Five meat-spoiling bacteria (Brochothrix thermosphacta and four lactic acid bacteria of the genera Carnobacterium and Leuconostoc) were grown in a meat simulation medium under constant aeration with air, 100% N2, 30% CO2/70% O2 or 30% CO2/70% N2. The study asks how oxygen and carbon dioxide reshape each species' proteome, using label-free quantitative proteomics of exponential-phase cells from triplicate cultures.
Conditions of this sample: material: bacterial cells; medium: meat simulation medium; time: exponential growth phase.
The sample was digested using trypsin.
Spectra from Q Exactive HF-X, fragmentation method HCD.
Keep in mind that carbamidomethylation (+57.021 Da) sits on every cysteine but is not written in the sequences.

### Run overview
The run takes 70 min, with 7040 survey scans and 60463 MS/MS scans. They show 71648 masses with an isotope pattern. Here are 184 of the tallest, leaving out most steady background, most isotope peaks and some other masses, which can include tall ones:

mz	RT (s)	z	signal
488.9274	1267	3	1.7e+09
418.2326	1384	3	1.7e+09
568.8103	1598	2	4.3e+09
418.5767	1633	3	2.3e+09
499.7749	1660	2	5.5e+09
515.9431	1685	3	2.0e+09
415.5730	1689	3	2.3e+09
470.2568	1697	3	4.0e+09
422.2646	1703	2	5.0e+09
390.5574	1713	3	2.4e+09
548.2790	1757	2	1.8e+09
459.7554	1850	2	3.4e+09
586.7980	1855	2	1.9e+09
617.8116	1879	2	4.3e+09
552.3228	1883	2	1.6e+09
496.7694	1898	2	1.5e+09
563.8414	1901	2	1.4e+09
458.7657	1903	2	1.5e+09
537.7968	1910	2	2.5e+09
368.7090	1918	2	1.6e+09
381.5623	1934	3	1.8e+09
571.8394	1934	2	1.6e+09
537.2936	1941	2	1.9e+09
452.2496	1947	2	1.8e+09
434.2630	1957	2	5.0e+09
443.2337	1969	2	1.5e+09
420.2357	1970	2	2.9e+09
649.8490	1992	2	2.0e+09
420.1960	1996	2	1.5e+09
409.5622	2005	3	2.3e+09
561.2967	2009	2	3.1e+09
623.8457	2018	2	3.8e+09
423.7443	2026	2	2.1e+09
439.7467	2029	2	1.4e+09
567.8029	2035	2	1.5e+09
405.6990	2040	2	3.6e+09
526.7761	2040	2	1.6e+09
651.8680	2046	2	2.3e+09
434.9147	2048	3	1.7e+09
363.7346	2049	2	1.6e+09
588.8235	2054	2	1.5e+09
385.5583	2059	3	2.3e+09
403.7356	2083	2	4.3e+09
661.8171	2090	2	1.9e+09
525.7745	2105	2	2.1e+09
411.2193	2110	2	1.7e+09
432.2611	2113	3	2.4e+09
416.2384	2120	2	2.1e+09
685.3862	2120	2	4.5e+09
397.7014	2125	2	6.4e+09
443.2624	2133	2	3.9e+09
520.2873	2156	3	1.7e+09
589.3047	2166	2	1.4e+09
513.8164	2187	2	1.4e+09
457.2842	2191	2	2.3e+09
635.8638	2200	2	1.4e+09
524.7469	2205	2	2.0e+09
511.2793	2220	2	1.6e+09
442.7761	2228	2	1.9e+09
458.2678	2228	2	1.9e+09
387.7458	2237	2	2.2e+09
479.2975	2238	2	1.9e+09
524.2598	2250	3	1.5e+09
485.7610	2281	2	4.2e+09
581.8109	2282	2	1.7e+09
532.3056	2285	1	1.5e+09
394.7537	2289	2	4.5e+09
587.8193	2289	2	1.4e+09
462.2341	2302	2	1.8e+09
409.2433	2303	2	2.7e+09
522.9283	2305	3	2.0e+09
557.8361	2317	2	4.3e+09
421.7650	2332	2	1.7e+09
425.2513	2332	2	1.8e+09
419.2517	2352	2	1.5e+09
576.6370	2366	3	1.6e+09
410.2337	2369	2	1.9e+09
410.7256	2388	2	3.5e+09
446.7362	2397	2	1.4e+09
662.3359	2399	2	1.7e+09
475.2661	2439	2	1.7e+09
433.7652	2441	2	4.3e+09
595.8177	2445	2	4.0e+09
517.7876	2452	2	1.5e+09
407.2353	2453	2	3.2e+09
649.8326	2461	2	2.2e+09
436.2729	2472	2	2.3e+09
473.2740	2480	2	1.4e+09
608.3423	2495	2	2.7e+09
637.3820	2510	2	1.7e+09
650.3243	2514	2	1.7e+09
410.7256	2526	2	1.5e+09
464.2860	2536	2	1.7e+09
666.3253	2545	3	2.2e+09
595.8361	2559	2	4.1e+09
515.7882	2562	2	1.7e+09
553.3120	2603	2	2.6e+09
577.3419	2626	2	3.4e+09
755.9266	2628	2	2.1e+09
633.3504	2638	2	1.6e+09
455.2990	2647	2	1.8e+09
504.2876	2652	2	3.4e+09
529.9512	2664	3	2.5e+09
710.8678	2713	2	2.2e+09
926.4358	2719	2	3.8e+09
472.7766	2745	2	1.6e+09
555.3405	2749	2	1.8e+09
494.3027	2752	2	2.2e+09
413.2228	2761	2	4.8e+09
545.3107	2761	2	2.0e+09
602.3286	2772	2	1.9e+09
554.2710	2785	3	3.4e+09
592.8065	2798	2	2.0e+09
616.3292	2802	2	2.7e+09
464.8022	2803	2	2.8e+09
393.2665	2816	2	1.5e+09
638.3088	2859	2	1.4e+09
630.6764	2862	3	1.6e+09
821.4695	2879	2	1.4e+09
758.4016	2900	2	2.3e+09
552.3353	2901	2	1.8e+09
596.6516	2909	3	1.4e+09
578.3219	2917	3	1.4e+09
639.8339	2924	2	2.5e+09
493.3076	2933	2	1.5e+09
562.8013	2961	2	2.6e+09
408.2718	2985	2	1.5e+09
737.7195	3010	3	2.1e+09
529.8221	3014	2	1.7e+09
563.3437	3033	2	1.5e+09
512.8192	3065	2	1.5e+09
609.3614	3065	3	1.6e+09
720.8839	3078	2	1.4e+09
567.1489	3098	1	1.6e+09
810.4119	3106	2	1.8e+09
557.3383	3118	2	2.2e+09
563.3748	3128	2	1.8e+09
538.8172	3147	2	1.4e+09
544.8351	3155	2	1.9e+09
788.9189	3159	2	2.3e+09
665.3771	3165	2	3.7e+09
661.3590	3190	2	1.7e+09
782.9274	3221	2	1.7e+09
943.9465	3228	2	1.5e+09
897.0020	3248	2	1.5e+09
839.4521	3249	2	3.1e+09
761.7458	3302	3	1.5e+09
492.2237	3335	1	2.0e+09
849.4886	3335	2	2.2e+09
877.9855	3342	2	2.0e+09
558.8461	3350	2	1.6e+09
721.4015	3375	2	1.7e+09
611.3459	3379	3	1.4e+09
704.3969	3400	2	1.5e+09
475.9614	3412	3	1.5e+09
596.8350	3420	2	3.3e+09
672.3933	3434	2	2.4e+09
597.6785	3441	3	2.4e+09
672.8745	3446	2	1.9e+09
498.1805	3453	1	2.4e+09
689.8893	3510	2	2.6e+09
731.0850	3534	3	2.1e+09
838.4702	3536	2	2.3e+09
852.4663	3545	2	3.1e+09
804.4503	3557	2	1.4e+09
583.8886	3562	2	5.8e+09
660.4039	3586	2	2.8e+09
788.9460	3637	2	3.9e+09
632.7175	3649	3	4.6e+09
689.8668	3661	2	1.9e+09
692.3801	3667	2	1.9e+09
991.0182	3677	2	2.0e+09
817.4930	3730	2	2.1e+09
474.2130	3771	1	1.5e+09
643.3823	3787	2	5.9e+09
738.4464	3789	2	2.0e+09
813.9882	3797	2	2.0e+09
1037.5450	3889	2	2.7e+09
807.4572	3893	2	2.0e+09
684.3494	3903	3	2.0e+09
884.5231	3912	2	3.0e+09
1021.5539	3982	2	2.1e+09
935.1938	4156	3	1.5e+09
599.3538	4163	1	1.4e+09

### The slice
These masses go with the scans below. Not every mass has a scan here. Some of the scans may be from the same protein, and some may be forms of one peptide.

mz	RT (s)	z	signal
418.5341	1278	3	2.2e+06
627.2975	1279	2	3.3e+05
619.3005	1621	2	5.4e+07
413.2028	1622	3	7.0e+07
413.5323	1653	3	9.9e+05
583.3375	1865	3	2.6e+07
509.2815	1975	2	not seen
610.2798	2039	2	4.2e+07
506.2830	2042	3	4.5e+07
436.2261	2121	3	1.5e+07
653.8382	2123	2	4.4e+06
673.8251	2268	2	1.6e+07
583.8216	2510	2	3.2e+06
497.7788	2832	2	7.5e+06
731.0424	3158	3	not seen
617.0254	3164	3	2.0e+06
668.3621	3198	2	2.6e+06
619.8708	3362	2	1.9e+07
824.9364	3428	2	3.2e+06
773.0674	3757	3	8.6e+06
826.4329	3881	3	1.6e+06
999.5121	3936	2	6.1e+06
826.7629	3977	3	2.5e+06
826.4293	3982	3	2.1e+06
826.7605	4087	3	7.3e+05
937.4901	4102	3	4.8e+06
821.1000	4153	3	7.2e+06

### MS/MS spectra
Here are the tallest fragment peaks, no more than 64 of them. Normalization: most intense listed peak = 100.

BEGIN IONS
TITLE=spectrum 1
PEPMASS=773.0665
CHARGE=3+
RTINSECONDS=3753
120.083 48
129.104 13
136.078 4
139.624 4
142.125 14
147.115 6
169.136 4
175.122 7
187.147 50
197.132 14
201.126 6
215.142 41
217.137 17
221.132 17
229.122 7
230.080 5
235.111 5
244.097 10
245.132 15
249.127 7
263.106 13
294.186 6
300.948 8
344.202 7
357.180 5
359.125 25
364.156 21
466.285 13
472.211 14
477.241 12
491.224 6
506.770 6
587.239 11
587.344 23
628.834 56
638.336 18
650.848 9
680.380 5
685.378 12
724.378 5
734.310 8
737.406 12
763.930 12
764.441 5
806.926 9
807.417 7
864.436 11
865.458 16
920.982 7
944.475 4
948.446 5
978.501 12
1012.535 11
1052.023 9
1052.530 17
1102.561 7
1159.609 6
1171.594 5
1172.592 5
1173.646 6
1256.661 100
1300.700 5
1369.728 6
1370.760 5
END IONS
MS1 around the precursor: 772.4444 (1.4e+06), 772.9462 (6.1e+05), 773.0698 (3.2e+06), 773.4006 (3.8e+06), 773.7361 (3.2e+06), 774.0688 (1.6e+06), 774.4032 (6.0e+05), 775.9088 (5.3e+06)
Likeliest peptide: ITFDLDNEIPFFQVGDKYR
Conf.: almost certain
Peak annotations:
1256.661,y10
628.834,y10++
187.147,a2
120.083,imm. F
215.142,b2
359.125,internal DNE
364.156,internal TFD
638.336,y5
217.137,internal PF-CO
1052.530,y17++ M+1
221.132,internal TF-CO
865.458,y7
245.132,internal PF
472.211,internal LDNE
197.132,b2-H2O
263.106,internal FD
466.285,y3
685.378,y11++
477.241,b4
737.406,y6
978.501,y16++
864.436,y14++
1012.535,y8
244.097,internal NE
1052.023,y17++
806.926,y13++
344.202,b3-H2O
920.982,y15++
229.122,internal DL
1102.561,y18++
249.127,internal TF
175.122,y1
201.126,internal DL-CO
506.770,y8++
1159.609,y9
491.224,internal FDLD
235.111,internal FD-CO
948.446,b8
230.080,internal DN
357.180,internal NEI
136.078,imm. Y

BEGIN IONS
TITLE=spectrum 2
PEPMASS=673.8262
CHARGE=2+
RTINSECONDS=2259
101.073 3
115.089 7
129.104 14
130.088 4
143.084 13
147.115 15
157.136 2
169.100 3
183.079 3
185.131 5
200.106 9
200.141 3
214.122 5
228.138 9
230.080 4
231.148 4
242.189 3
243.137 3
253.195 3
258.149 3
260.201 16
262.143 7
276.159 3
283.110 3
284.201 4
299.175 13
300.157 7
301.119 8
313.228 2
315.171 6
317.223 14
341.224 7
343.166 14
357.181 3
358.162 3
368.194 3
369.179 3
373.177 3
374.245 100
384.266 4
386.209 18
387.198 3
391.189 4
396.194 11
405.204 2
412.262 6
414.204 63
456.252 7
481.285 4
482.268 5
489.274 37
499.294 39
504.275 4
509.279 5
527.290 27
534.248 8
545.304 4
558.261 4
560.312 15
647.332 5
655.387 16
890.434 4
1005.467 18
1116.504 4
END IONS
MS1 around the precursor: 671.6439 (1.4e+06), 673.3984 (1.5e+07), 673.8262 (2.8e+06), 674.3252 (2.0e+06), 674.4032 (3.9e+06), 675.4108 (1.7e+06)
Likeliest peptide: AAAQN(deam)GWIEEEK
Conf.: highly likely
Peak annotations:
1005.467,y8
147.115,y1
129.104,y1-H2O
143.084,b2
534.248,y4
115.089,a2
214.122,b3
647.332,y5
1116.504,y9-NH3
130.088,y1-NH3
558.261,y9-H2O++
890.434,y7
101.073,imm. Q
276.159,y2
258.149,y2-H2O
405.204,y3

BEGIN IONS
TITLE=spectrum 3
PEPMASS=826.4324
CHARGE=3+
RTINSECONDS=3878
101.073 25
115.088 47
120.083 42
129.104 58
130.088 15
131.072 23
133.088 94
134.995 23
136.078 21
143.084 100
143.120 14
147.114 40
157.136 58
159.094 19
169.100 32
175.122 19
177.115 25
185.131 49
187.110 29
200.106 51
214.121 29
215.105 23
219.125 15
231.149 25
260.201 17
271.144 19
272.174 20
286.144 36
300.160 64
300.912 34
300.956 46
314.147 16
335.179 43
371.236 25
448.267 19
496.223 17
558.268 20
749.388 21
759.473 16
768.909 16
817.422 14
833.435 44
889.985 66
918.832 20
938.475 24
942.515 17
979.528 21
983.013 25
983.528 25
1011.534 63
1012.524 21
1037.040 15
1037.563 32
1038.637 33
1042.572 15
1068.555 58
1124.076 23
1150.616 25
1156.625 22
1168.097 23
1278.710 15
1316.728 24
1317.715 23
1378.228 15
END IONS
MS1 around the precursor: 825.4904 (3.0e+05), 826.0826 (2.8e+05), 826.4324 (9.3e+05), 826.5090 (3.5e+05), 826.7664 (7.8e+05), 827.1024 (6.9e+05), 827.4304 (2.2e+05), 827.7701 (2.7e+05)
Against scan 2, the neutral mass is about 1130.64 Da heavier. The peaks in common include scan 2's b2, b3 and y1.
Likeliest peptide: AAAQNGWIEEEKIVM(ox)ETLLGMK
Conf.: almost certain
Peak annotations:
143.084,b2
889.985,y15++
1011.534,y17++
129.104,y1-H2O
1068.555,y18++
115.088,a2
833.435,y14++
335.179,y3
147.114,y1
1037.563,y9
214.121,b3
1150.616,y10
983.013,y16++
101.073,imm. Q
371.236,internal EKI
938.475,y8
1168.097,y20++
1124.076,y19-NH3++
979.528,y17-CH4SO++
159.094,imm. W
271.144,internal AAQ
448.267,y4
496.223,b6-NH3
314.147,internal AQN
768.909,y13++
1278.710,y11
130.088,y1-NH3

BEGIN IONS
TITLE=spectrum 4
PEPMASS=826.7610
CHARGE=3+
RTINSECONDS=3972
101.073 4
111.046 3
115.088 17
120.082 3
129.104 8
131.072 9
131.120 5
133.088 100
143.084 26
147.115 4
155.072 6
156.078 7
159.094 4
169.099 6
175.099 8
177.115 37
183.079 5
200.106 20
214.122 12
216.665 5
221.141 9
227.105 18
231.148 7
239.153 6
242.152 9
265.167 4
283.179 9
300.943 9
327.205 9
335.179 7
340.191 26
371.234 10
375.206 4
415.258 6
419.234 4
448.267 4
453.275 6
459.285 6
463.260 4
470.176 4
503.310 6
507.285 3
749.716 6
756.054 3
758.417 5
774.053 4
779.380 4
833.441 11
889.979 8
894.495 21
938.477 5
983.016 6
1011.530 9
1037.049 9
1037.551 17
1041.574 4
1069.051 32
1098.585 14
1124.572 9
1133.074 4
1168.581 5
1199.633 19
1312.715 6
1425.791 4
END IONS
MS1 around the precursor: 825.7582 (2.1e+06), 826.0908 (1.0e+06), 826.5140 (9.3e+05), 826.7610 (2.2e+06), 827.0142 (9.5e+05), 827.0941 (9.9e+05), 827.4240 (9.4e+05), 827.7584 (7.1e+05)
Relative to scan 3, this peptide measures about 0.99 Da heavier. Shared peaks include scan 3's y3, y4, y8, y9, y14++, y15++, y16++ and y17++. Shifted by that mass, divided by the ion's charge: scan 3's y18++ to 1069.051, y20++ to 1168.581.
Likeliest peptide: AAAQN(deam)GWIEEEKIVM(ox)ETLLGMK
Conf.: almost certain
Peak annotations:
1069.051,y18++
143.084,b2
1037.551,y9
115.088,a2
214.122,b3
833.441,y14++
371.234,internal EKI
1124.572,y19-NH3++
1037.049,y18-CH4SO++
1011.530,y17++
129.104,y1-H2O
889.979,y15++
335.179,y3
983.016,y16++
1168.581,y20++
938.477,y8
159.094,imm. W
448.267,y4
101.073,imm. Q
147.115,y1
1133.074,y19++

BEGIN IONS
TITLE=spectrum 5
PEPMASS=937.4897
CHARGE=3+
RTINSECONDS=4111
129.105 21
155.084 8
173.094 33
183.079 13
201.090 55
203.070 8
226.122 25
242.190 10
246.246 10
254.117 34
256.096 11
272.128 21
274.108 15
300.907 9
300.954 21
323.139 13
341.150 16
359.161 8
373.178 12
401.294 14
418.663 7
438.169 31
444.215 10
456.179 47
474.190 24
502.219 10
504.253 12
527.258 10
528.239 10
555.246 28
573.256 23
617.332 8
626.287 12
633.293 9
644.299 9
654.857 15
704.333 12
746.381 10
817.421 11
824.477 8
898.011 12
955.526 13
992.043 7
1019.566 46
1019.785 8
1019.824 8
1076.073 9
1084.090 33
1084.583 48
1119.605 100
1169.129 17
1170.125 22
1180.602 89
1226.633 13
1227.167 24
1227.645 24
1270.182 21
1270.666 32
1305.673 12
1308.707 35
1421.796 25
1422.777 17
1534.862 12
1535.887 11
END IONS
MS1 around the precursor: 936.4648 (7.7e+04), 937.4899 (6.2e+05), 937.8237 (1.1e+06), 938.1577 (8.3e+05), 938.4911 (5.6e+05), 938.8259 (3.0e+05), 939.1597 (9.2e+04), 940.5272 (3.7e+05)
Likeliest peptide: EAASDVAEGADFLIIKPAMAYMDIIR
Conf.: almost certain
Peak annotations:
1119.605,y20++
1180.602,y10
201.090,b2
1084.583,y19++ M+1
456.179,b5-H2O
1019.566,y18++
1308.707,y11
254.117,b3-H2O
173.094,a2
1084.090,y19++
555.246,b6-H2O
1421.796,y12
474.190,b5
573.256,b6
272.128,b3
1270.182,y23++
1169.129,y21++
341.150,b4-H2O
654.857,y11++
274.108,internal ASD
401.294,y3
955.526,y16++
183.079,b2-H2O
1226.633,y22++
1305.673,y24++
1534.862,y13
898.011,y15++
373.178,internal ASDV
626.287,b7-H2O
256.096,internal ASD-H2O
242.190,internal IK
644.299,b7
824.477,y14++
203.070,internal SD
359.161,b4

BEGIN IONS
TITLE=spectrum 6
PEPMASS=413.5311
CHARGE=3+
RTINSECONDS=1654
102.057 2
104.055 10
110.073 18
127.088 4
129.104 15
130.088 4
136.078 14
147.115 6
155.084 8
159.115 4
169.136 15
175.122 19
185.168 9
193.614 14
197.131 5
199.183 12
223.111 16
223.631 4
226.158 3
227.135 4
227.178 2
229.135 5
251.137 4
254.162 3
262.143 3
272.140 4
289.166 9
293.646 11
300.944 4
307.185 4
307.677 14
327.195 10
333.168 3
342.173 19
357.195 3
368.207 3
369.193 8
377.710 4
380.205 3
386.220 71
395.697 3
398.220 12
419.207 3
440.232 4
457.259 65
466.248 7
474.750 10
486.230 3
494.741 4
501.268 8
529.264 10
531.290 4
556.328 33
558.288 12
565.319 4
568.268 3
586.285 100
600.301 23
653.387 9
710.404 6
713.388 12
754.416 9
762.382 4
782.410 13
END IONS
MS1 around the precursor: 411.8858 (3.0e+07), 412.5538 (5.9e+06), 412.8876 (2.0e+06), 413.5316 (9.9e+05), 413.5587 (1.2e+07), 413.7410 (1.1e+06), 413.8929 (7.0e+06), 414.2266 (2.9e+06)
Likeliest peptide: not identified

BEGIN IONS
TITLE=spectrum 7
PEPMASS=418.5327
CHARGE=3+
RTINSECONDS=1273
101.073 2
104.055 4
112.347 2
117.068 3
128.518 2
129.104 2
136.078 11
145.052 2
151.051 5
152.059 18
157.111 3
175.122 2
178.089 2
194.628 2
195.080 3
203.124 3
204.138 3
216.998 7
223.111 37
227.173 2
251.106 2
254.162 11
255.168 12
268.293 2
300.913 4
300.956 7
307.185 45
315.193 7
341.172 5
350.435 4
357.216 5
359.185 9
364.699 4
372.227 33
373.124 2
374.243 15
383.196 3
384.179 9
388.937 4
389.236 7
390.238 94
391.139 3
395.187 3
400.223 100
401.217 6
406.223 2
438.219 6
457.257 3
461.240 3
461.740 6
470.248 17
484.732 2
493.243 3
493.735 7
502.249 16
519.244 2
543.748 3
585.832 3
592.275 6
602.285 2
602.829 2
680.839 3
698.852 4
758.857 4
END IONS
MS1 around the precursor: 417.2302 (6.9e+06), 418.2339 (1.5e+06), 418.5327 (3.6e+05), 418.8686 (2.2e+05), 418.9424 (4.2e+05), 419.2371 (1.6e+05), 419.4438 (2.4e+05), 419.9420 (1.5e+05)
Likeliest peptide: SYQM(ox)DPANRR
Conf.: highly likely
Peak annotations:
307.185,y5++
223.111,a2
470.248,y8-CH4SO++
502.249,y8++
136.078,imm. Y
493.735,y8-NH3++
438.219,y7++
104.055,imm. M
364.699,y6++
157.111,y1-H2O
493.243,y8-H2O++
101.073,imm. Q
251.106,b2
175.122,y1

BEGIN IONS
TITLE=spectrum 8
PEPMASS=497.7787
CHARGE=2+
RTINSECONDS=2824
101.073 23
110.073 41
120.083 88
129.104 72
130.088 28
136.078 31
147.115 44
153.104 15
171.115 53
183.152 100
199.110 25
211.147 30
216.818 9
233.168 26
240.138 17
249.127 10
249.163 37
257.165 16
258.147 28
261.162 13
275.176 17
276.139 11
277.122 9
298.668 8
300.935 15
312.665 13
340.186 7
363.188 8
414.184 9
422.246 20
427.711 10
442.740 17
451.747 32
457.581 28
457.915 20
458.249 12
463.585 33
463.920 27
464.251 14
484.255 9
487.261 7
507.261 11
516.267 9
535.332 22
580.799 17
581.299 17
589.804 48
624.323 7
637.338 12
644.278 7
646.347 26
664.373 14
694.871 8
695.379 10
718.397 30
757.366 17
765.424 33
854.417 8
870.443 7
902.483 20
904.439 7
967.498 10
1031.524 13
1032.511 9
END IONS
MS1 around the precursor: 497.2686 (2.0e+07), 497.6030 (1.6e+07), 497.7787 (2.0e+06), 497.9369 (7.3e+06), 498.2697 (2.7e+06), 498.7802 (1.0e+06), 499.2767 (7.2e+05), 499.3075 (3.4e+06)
Likeliest peptide: YIGITNWK
Conf.: less likely
Peak annotations:
147.115,y1
249.163,a2
136.078,imm. Y
718.397,y6
130.088,y1-NH3

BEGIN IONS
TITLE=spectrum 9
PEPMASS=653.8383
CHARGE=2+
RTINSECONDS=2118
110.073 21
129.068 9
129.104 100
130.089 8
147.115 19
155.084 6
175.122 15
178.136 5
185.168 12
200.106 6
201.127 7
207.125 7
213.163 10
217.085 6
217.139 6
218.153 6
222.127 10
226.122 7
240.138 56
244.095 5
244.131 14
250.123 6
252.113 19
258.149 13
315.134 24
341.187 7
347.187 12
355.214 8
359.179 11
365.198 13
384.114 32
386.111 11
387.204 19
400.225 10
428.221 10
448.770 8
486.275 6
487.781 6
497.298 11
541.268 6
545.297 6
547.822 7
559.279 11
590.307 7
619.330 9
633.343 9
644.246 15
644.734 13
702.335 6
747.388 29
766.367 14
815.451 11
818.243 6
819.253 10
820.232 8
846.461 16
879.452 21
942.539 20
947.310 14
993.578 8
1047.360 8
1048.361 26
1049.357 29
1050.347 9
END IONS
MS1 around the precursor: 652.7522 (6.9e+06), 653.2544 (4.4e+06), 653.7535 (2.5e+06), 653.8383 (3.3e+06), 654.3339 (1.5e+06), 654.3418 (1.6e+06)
Likeliest peptide: AGADIIM(ox)TYHAK
Conf.: almost certain
Peak annotations:
129.104,y1-H2O
315.134,b4
879.452,y7
110.073,imm. H
147.115,y1
766.367,y6
815.451,y7-CH4SO
400.225,a5
428.221,b5
129.068,b2
619.330,y5
130.089,y1-NH3
355.214,y3
201.127,y2-NH3
200.106,b3
218.153,y2
Likely also present: SEDKVNFVPDR (2+, m/z 653.34): y1 175.122, b2 217.085, y3 387.204, y4 486.275, b5 559.279, y5 633.343, y6 747.388, y7 846.461

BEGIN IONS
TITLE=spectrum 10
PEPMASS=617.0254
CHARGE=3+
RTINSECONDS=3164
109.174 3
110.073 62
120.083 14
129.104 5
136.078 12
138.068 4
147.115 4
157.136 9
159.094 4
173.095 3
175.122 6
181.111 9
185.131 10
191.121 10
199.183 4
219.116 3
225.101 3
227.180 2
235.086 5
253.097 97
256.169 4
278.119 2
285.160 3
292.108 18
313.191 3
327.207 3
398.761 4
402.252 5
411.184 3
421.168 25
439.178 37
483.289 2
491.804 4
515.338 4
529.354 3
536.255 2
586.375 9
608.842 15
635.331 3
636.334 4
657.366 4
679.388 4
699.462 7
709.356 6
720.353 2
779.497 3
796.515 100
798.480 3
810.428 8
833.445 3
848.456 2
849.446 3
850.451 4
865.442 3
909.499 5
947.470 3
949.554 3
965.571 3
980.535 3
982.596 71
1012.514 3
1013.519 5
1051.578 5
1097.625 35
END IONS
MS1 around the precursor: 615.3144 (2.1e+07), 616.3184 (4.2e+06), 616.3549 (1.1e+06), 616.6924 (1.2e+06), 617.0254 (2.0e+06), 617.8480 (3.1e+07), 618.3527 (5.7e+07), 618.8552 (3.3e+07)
Likeliest peptide: none found

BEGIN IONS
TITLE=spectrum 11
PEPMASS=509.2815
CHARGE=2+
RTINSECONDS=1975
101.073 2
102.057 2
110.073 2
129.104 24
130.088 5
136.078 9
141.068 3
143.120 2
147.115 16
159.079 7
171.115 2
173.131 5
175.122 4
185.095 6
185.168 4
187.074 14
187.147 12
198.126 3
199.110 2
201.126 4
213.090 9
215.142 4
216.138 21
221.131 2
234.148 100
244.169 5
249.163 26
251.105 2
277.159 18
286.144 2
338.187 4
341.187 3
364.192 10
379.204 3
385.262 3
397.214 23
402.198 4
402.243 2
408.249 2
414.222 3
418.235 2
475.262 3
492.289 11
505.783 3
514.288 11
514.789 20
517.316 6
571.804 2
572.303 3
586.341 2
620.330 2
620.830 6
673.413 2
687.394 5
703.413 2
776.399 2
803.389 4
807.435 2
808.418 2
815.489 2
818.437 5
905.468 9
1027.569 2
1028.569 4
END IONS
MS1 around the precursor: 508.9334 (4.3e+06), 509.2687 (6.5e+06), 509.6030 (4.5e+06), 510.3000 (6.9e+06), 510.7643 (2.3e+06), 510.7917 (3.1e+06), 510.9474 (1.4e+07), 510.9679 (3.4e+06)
Likeliest peptide: no reliable match

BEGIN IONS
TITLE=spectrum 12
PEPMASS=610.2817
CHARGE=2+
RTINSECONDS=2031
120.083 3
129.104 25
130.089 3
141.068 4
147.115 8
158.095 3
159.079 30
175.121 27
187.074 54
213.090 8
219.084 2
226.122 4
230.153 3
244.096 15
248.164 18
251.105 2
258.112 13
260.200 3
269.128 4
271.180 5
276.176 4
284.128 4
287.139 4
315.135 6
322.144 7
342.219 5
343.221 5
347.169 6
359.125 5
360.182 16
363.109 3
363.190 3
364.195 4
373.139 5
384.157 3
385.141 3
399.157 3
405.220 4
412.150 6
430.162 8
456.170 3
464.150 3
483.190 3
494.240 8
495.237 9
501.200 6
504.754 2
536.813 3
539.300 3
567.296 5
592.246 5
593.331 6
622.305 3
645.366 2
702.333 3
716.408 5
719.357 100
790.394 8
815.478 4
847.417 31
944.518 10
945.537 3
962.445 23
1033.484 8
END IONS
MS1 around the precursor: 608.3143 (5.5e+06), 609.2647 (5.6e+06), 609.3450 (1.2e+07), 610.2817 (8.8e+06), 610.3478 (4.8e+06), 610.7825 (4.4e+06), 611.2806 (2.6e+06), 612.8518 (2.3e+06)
Likeliest peptide: DAADGAPQFGDR
Conf.: almost certain
Peak annotations:
719.357,y6
187.074,b2
847.417,y8
159.079,a2
175.121,y1
962.445,y9
360.182,y6++
244.096,internal ADG
258.112,b3
430.162,b5
1033.484,y10
790.394,y7
494.240,y4
315.135,internal AADG
501.200,b6
347.169,y3
412.150,b5-H2O
373.139,b4
226.122,internal PQ
483.190,b6-H2O
158.095,y1-NH3
120.083,imm. F
702.333,y6-NH3
622.305,y5
Likely also present: FKEVAAAQDIK (2+, m/z 610.35): y1 147.115, y2 260.200, b2 276.176, b3 405.220, y6 645.366, y7 716.408, y8 815.478, y9 944.518

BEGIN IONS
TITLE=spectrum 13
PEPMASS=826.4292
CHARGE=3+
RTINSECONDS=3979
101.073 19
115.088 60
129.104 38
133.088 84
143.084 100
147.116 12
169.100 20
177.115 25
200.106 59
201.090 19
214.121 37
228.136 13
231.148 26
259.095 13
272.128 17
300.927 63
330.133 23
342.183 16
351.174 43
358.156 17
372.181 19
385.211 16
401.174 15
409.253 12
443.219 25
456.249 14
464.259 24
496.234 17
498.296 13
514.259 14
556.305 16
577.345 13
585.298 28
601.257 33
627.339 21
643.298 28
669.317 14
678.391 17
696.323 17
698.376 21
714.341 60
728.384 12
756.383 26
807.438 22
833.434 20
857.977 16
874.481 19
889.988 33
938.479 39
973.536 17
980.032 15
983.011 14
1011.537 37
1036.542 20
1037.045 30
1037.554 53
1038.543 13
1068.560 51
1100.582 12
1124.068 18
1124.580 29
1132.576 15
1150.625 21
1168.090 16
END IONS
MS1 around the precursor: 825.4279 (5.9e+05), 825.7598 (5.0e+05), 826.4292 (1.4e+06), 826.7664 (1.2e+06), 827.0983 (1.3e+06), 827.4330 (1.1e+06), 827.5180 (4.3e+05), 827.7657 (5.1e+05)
The same precursor as scan 3, but 2 min later. A modification may sit on another residue here, which would move the fragments between the two sites. The peaks in common include that scan's y9, y10, y14++, y15++, y16++, y17++, y18++ and y20++.
Likeliest peptide: AAAQNGWIEEEKIVMETLLGM(ox)K
Conf.: almost certain
Peak annotations:
143.084,b2
115.088,a2
1037.554,y9
1068.560,y18++
351.174,y3
938.479,y8
129.104,y1-H2O
1011.537,y17++
214.121,b3
889.988,y15++
464.259,y4
807.438,y7
1150.625,y10
833.434,y14++
101.073,imm. Q
874.481,y8-CH4SO
372.181,internal IEE
1124.068,y19-NH3++
358.156,internal NGW
678.391,y6
857.977,y15-CH4SO++
342.183,b4
1168.090,y20++
1132.576,y19++
983.011,y16++
577.345,y5
147.116,y1
1100.582,y19-CH4SO++

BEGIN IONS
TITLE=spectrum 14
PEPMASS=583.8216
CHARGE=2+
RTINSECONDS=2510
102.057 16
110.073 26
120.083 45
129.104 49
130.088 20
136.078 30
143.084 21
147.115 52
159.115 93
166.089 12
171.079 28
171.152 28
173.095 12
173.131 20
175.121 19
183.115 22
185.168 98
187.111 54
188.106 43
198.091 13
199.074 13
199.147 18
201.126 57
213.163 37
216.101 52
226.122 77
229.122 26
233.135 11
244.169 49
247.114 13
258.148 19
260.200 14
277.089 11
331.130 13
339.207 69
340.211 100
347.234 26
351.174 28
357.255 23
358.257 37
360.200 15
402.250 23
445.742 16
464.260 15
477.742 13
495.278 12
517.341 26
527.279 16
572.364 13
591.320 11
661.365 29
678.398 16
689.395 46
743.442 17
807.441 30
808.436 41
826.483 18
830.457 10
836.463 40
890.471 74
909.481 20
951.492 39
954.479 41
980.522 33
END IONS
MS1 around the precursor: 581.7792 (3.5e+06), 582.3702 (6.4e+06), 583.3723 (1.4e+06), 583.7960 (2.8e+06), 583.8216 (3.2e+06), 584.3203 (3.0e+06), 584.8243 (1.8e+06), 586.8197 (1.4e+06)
Relative to scan 13, this peptide measures about 1310.64 Da lighter. Shared peaks include scan 13's y1, y3, y4, y6 and y7.
Likeliest peptide: IVM(ox)ETLLGM(ox)K
Conf.: almost certain
Peak annotations:
185.168,a2
147.115,y1
129.104,y1-H2O
954.479,y8
213.163,b2
807.441,y7
661.365,y6-NH3
351.174,y3
130.088,y1-NH3
743.442,y7-CH4SO
102.057,imm. E
527.279,y9++
445.742,y8-CH4SO++
678.398,y6
464.260,y4
360.200,b3
477.742,y8++
495.278,y9-CH4SO++
Likely also present: SVATFGDSAALK (2+, m/z 583.81): b2 187.111, b3 258.148, y2 260.200, y8 808.436, y9 909.481, y10 980.522

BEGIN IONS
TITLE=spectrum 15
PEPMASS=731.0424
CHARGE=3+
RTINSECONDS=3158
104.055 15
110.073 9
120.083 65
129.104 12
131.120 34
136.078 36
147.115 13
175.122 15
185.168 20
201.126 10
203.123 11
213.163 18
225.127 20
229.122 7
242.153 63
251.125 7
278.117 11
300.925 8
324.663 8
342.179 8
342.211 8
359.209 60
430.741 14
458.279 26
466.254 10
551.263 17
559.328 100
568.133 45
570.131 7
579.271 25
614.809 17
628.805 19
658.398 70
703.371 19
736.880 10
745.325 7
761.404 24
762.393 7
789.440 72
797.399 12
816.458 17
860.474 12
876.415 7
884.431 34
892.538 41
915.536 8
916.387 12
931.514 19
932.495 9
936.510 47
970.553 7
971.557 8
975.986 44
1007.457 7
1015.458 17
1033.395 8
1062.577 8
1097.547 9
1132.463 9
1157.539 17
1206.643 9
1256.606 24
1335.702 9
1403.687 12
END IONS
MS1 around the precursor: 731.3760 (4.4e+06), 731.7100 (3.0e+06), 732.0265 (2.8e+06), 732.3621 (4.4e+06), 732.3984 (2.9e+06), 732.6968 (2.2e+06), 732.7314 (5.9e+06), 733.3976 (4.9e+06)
Likeliest peptide: NAHDLPIVAYNVSGEYAMVK
Conf.: highly likely
Peak annotations:
136.078,imm. Y
884.431,y8
761.404,b7
931.514,b9
551.263,b5
104.055,imm. M
430.741,b8++
147.115,y1
129.104,y1-H2O
797.399,y7
860.474,b8
110.073,imm. H
1097.547,y10
324.663,b6++
Likely also present: LQFETTHEGNVFMVTVPSR (3+, m/z 731.38): y1 175.122, b2 242.153, y3 359.209, y4 458.279, y5 559.328, y6 658.398, y7 789.440, y8 936.510, b10 1157.539, y11 1206.643, b11 1256.606, b12 1403.687

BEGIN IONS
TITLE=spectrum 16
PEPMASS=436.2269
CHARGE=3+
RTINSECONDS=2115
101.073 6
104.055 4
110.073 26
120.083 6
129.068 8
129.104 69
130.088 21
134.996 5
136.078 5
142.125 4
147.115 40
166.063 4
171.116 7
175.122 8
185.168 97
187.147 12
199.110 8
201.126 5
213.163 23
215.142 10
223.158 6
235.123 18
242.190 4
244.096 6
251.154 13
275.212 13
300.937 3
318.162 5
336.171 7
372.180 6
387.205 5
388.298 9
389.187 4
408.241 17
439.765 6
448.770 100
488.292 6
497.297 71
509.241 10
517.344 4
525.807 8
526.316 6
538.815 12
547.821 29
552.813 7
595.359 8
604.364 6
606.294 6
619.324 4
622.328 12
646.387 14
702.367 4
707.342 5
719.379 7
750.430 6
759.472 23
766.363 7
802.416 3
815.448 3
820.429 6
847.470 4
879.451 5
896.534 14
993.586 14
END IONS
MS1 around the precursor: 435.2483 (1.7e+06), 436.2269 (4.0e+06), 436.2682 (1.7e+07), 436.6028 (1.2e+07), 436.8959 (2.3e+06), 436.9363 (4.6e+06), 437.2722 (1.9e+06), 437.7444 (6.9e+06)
The same neutral mass as scan 9, at another charge and at about the same time. Recurring here: scan 9's b2, y1, y5, y6 and y7.
Likeliest peptide: AGADIIM(ox)TYHAK
Conf.: highly likely
Peak annotations:
129.104,y1-H2O
147.115,y1
110.073,imm. H
130.088,y1-NH3
129.068,b2
766.363,y6
101.073,a2
201.126,y2-NH3
879.451,y7
136.078,imm. Y
619.324,y5
104.055,imm. M
702.367,y6-CH4SO
815.448,y7-CH4SO
Likely also present: VITPHLEEIKK (3+, m/z 436.27): b2 213.163, y2 275.212, y3 388.298, y4 517.344, y5 646.387, y6 759.472, y7 896.534, y8 993.586

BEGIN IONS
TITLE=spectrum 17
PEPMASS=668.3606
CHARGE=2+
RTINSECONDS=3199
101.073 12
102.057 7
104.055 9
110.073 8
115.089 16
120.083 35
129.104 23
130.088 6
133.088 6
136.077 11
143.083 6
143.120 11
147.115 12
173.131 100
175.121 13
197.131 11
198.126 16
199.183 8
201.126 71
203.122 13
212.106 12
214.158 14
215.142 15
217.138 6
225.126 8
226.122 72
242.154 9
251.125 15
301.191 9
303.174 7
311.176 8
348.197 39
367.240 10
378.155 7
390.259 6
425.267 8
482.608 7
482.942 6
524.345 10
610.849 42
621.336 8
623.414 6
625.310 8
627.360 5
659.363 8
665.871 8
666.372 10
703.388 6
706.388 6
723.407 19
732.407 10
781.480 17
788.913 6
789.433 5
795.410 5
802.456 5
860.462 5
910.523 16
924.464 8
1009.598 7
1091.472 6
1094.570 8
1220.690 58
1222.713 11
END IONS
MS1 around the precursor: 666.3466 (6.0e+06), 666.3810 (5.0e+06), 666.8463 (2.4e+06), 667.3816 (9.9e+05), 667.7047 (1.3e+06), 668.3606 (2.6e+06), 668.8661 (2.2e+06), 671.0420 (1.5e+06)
Likeliest peptide: QLGIEAVSLM(ox)MK
Conf.: about even
Competing matches: QLGIEAVSLMM(ox)K [about even]
Peak annotations for the first candidate:
129.104,y1-H2O
214.158,a2
101.073,a1
147.115,y1
104.055,imm. M
242.154,b2
659.363,prec-H2O++
625.310,y5
924.464,y8
225.126,b2-NH3
1094.570,y10
102.057,imm. E
130.088,y1-NH3
860.462,y8-CH4SO
795.410,y7

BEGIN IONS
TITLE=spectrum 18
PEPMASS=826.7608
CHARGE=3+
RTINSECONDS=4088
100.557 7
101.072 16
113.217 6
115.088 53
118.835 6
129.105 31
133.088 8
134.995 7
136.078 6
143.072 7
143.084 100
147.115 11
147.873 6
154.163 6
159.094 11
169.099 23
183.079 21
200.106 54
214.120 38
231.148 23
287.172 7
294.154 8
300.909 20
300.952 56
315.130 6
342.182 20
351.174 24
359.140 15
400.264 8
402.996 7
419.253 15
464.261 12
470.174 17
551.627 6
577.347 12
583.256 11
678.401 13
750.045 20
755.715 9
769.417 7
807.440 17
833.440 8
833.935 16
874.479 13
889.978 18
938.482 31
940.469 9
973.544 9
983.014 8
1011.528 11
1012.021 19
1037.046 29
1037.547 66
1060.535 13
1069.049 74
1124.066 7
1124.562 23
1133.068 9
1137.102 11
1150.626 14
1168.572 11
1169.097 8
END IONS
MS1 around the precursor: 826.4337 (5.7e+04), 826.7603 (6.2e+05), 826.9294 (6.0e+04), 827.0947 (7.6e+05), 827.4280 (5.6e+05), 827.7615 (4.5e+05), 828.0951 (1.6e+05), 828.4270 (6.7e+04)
Same precursor as scan 4, but 2 min later. A modification may sit on another residue here, which would move the fragments between the two sites. The peaks in common include scan 4's y8, y9, y14++, y15++, y16++, y17++, y18++ and y19++.
Likeliest peptide: AAAQN(deam)GWIEEEKIVMETLLGM(ox)K
Conf.: highly likely
Peak annotations:
143.084,b2
1069.049,y18++
1037.547,y9
200.106,internal AQ
115.088,a2
214.120,b3
129.105,y1-H2O
938.482,y8
1037.046,y18-CH4SO++
351.174,y3
1124.562,y19-NH3++
342.182,b4
1012.021,y17++ M+1
889.978,y15++
807.440,y7
833.935,y14++ M+1
101.072,imm. Q
359.140,internal N(deam)GW
1150.626,y10
874.479,y8-CH4SO
678.401,y6
1060.535,y18-NH3++
464.261,y4
577.347,y5
159.094,imm. W
1011.528,y17++
147.115,y1
755.715,y19+++
1133.068,y19++
833.440,y14++
400.264,y4-CH4SO
983.014,y16++
294.154,y2
1124.066,y19-H2O++

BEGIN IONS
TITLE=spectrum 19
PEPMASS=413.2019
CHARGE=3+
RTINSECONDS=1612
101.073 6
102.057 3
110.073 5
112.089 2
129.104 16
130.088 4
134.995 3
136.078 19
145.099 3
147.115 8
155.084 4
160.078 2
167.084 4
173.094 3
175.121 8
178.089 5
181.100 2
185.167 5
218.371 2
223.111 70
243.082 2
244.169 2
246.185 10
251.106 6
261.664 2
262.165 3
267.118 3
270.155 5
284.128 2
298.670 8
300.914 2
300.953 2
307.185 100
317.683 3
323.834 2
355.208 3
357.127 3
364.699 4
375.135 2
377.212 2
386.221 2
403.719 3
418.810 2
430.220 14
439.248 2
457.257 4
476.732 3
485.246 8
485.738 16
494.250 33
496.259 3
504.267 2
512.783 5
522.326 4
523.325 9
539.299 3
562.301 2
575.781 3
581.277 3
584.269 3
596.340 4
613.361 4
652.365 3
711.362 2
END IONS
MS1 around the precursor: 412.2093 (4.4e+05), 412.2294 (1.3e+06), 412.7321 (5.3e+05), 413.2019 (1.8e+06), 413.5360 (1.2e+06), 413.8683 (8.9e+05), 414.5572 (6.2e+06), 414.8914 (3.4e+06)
Relative to scan 7, the neutral mass is about 15.99 Da lighter. Recurring here: that scan's b2, y1, y5++ and y6++. Shifted by that mass, divided by the ion's charge: that scan's y7++ to 430.220, y8++ to 494.250.
Likeliest peptide: SYQMDPANRR
Conf.: almost certain
Peak annotations:
307.185,y5++
223.111,a2
494.250,y8++
136.078,imm. Y
485.738,y8-NH3++
430.220,y7++
175.121,y1
298.670,y5-NH3++
485.246,y8-H2O++
251.106,b2
101.073,imm. Q
613.361,y5
364.699,y6++
596.340,y5-NH3
575.781,y9++
284.128,internal DPA
375.135,internal QMD
112.089,imm. R-NH3
439.248,internal PANR
711.362,y6-NH3

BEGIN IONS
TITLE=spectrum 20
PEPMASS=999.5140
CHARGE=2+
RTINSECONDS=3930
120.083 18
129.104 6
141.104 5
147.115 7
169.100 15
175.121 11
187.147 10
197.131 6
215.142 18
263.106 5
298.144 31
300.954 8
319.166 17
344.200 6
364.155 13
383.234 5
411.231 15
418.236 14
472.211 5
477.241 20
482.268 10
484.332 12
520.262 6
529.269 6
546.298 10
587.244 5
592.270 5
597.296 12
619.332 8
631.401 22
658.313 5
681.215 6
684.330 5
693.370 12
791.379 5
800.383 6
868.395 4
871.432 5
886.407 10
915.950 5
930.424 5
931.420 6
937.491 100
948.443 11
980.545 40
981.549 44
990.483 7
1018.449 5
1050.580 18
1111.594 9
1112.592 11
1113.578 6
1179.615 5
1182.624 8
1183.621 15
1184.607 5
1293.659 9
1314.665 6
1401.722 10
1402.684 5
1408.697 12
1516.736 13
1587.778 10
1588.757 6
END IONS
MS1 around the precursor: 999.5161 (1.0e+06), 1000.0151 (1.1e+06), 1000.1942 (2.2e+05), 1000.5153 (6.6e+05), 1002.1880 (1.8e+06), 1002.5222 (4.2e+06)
Against scan 1, the neutral mass is about 319.16 Da lighter. Shared peaks include scan 1's b2, b4 and b8. Moved by the same mass: that scan's y5 to 319.166 (y3 here), y6 to 418.236 (y4 here), y7 to 546.298 (y5 here), y8 to 693.370 (y6 here), y10 to 937.491 (y8 here).
Likeliest peptide: ITFDLDNEIPFFQVGDK
Conf.: almost certain
Peak annotations:
937.491,y8
477.241,b4
215.142,b2
1050.580,y9
120.083,imm. F
319.166,y3
418.236,y4
364.155,internal TFD
1408.697,y12
693.370,y6
948.443,b8
546.298,y5
187.147,a2
1293.659,y11
619.332,internal PFFQV
147.115,y1
529.269,y5-NH3
197.131,b2-H2O
520.262,internal PFFQ
129.104,y1-H2O
931.420,b8-NH3
344.200,b3-H2O
1179.615,y10
472.211,internal LDNE
263.106,internal FD

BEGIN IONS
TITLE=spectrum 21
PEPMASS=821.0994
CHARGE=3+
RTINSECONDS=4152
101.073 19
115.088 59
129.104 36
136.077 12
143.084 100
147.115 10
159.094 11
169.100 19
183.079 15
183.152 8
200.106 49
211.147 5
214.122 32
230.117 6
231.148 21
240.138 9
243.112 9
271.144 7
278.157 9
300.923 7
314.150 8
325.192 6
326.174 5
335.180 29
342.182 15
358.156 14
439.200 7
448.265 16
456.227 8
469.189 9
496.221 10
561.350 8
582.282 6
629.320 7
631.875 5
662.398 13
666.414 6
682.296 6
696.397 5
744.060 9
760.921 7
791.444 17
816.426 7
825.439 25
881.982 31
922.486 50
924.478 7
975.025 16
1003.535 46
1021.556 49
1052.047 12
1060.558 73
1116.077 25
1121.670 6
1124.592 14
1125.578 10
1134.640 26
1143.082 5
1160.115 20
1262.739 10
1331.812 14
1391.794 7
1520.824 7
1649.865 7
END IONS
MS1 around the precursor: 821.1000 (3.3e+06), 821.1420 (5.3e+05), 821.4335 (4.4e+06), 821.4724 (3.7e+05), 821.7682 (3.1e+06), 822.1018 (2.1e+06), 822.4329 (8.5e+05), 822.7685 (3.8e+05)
Compared with scan 13, this peptide measures about 15.99 Da lighter. Recurring here: scan 13's b2, b3, b4 and y1. Shifted by that mass: that scan's y3 to 335.180, y4 to 448.265, y5 to 561.350, y6 to 662.398, y7 to 791.444.
Likeliest peptide: AAAQNGWIEEEKIVMETLLGMK
Conf.: almost certain
Peak annotations:
143.084,b2
1060.558,y18++
115.088,a2
922.486,y8
200.106,internal AQ
1021.556,y9
1003.535,y17++
129.104,y1-H2O
214.122,b3
881.982,y15++
335.180,y3
1134.640,y10
825.439,y14++
1116.077,y19-NH3++
1160.115,y20++
101.073,imm. Q
791.444,y7
975.025,y16++
448.265,y4
342.182,b4
358.156,internal NGW
1124.592,y19++
662.398,y6
1052.047,y18-NH3++
159.094,imm. W
1262.739,y11
496.221,b6-NH3
147.115,y1
243.112,internal QN
278.157,y2
314.150,internal AQN
456.227,b5
561.350,y5
271.144,internal AAQ
760.921,y13++
1391.794,y12
1520.824,y13
1649.865,y14
439.200,b5-NH3
696.397,y12++
631.875,y11++

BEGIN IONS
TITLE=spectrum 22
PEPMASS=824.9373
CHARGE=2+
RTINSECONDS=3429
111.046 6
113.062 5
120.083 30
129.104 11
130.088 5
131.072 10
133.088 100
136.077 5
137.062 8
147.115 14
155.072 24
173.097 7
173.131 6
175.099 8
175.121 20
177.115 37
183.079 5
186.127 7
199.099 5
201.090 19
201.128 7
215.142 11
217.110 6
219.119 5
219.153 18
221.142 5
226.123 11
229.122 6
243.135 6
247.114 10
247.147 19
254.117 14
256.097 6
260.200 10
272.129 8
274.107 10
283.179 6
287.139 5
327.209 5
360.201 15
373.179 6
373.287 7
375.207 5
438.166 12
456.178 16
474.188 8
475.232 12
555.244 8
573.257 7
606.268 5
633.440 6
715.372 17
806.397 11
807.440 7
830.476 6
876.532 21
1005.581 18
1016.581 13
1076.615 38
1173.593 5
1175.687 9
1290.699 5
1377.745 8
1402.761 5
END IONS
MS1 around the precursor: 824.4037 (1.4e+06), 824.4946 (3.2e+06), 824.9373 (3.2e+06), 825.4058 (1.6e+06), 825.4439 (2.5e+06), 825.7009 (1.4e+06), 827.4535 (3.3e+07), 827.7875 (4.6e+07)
Compared with scan 5, the neutral mass is about 1161.59 Da lighter. Recurring here: that scan's b2, b3, b5 and b6. Moved by the same mass: that scan's y11 to 147.115 (y1 here).
Likeliest peptide: EAASDVAEGADFLIIK
Conf.: almost certain
Peak annotations:
1076.615,y10
120.083,imm. F
876.532,y8
201.090,b2
1005.581,y9
456.178,b5-H2O
147.115,y1
254.117,b3-H2O
129.104,y1-H2O
260.200,y2
274.107,internal ASD
1175.687,y11
555.244,b6-H2O
272.129,b3
1377.745,y13
474.188,b5
573.257,b6
173.097,a2
373.287,y3
633.440,y5
373.179,internal ASDV
256.097,internal ASD-H2O
1290.699,y12
130.088,y1-NH3
183.079,b2-H2O

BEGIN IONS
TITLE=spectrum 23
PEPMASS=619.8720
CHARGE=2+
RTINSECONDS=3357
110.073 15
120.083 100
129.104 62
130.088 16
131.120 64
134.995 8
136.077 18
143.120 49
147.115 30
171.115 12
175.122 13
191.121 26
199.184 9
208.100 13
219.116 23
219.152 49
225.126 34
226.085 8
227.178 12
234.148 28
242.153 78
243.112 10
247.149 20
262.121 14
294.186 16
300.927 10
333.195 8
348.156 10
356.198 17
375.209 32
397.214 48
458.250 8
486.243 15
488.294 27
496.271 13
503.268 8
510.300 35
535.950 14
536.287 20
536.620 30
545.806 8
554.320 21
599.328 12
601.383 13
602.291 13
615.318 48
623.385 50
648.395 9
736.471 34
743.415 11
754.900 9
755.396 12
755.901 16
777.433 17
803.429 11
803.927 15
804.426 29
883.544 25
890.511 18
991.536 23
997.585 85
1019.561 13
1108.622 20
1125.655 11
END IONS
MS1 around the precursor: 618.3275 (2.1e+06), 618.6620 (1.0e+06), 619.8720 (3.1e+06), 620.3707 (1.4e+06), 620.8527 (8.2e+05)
Likeliest peptide: IQNFILLYSK
Conf.: almost certain
Peak annotations:
120.083,imm. F
997.585,y8
242.153,b2
129.104,y1-H2O
623.385,y5
397.214,y3
510.300,y4
225.126,b2-NH3
736.471,y6
375.209,internal NFI
147.115,y1
234.148,y2
488.294,internal NFIL
883.544,y7
554.320,y9-H2O++
1108.622,y9-NH3
136.077,imm. Y
356.198,b3
130.088,y1-NH3
486.243,b4-NH3
262.121,internal NF
599.328,b5-NH3
227.178,internal IL
1125.655,y9
243.112,internal QN
199.184,internal IL-CO
503.268,b4

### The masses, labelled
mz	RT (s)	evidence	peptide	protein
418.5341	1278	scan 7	SYQM(ox)DPANRR	hemB
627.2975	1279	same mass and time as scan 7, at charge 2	SYQM(ox)DPANRR	hemB
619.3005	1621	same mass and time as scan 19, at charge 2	SYQMDPANRR	hemB
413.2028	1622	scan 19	SYQMDPANRR	hemB
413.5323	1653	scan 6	unlabelled	-
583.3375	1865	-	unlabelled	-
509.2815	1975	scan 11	unlabelled	-
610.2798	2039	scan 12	DAADGAPQFGDR	hemB
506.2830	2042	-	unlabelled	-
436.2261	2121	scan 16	AGADIIM(ox)TYHAK	hemB
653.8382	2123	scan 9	AGADIIM(ox)TYHAK	hemB
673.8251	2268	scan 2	AAAQN(deam)GWIEEEK	hemB
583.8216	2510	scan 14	IVM(ox)ETLLGM(ox)K	hemB
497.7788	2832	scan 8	YIGITNWK (only a guess)	Phage tail protein (A0A1D2L615), if the peptide is right
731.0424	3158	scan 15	NAHDLPIVAYNVSGEYAMVK	hemB
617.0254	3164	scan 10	unlabelled	-
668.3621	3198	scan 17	QLGIEAVSLM(ox)MK (site uncertain)	LacI family transcriptional regulator (A0A1D2KQB7)
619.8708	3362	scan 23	IQNFILLYSK	LacI family transcriptional regulator (A0A1D2KQB7)
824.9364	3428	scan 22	EAASDVAEGADFLIIK	hemB
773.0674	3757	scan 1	ITFDLDNEIPFFQVGDKYR	Phage tail protein (A0A1D2L615)
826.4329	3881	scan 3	AAAQNGWIEEEKIVM(ox)ETLLGMK	hemB
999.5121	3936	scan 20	ITFDLDNEIPFFQVGDK	Phage tail protein (A0A1D2L615)
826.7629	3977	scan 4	AAAQN(deam)GWIEEEKIVM(ox)ETLLGMK	hemB
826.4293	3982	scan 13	AAAQNGWIEEEKIVMETLLGM(ox)K	hemB
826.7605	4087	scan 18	AAAQN(deam)GWIEEEKIVMETLLGM(ox)K	hemB
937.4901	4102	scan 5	EAASDVAEGADFLIIKPAMAYMDIIR	hemB
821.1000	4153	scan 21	AAAQNGWIEEEKIVMETLLGMK	hemB

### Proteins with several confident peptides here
- Scans 1 and 20: 2 peptides of Phage tail protein (CNY62_12185, A0A1D2L615). These scans cover residues 10-28 of its 166 residues. Scan 8 may belong here too.
- Scans 2, 3, 4, 5, 7, 9, 12, 13, 14, 15, 16, 18, 19, 21 and 22: 9 peptides of Delta-aminolevulinic acid dehydratase (hemB, A0A291KIZ4). These scans cover residues 211-222, 224-233, 238-263, 267-308 and 310-321 of its 330 residues.
- Scans 17 and 23: 2 peptides of LacI family transcriptional regulator (BTBSAS_20211, A0A1D2KQB7). These scans cover residues 121-130 and 296-307 of its 329 residues.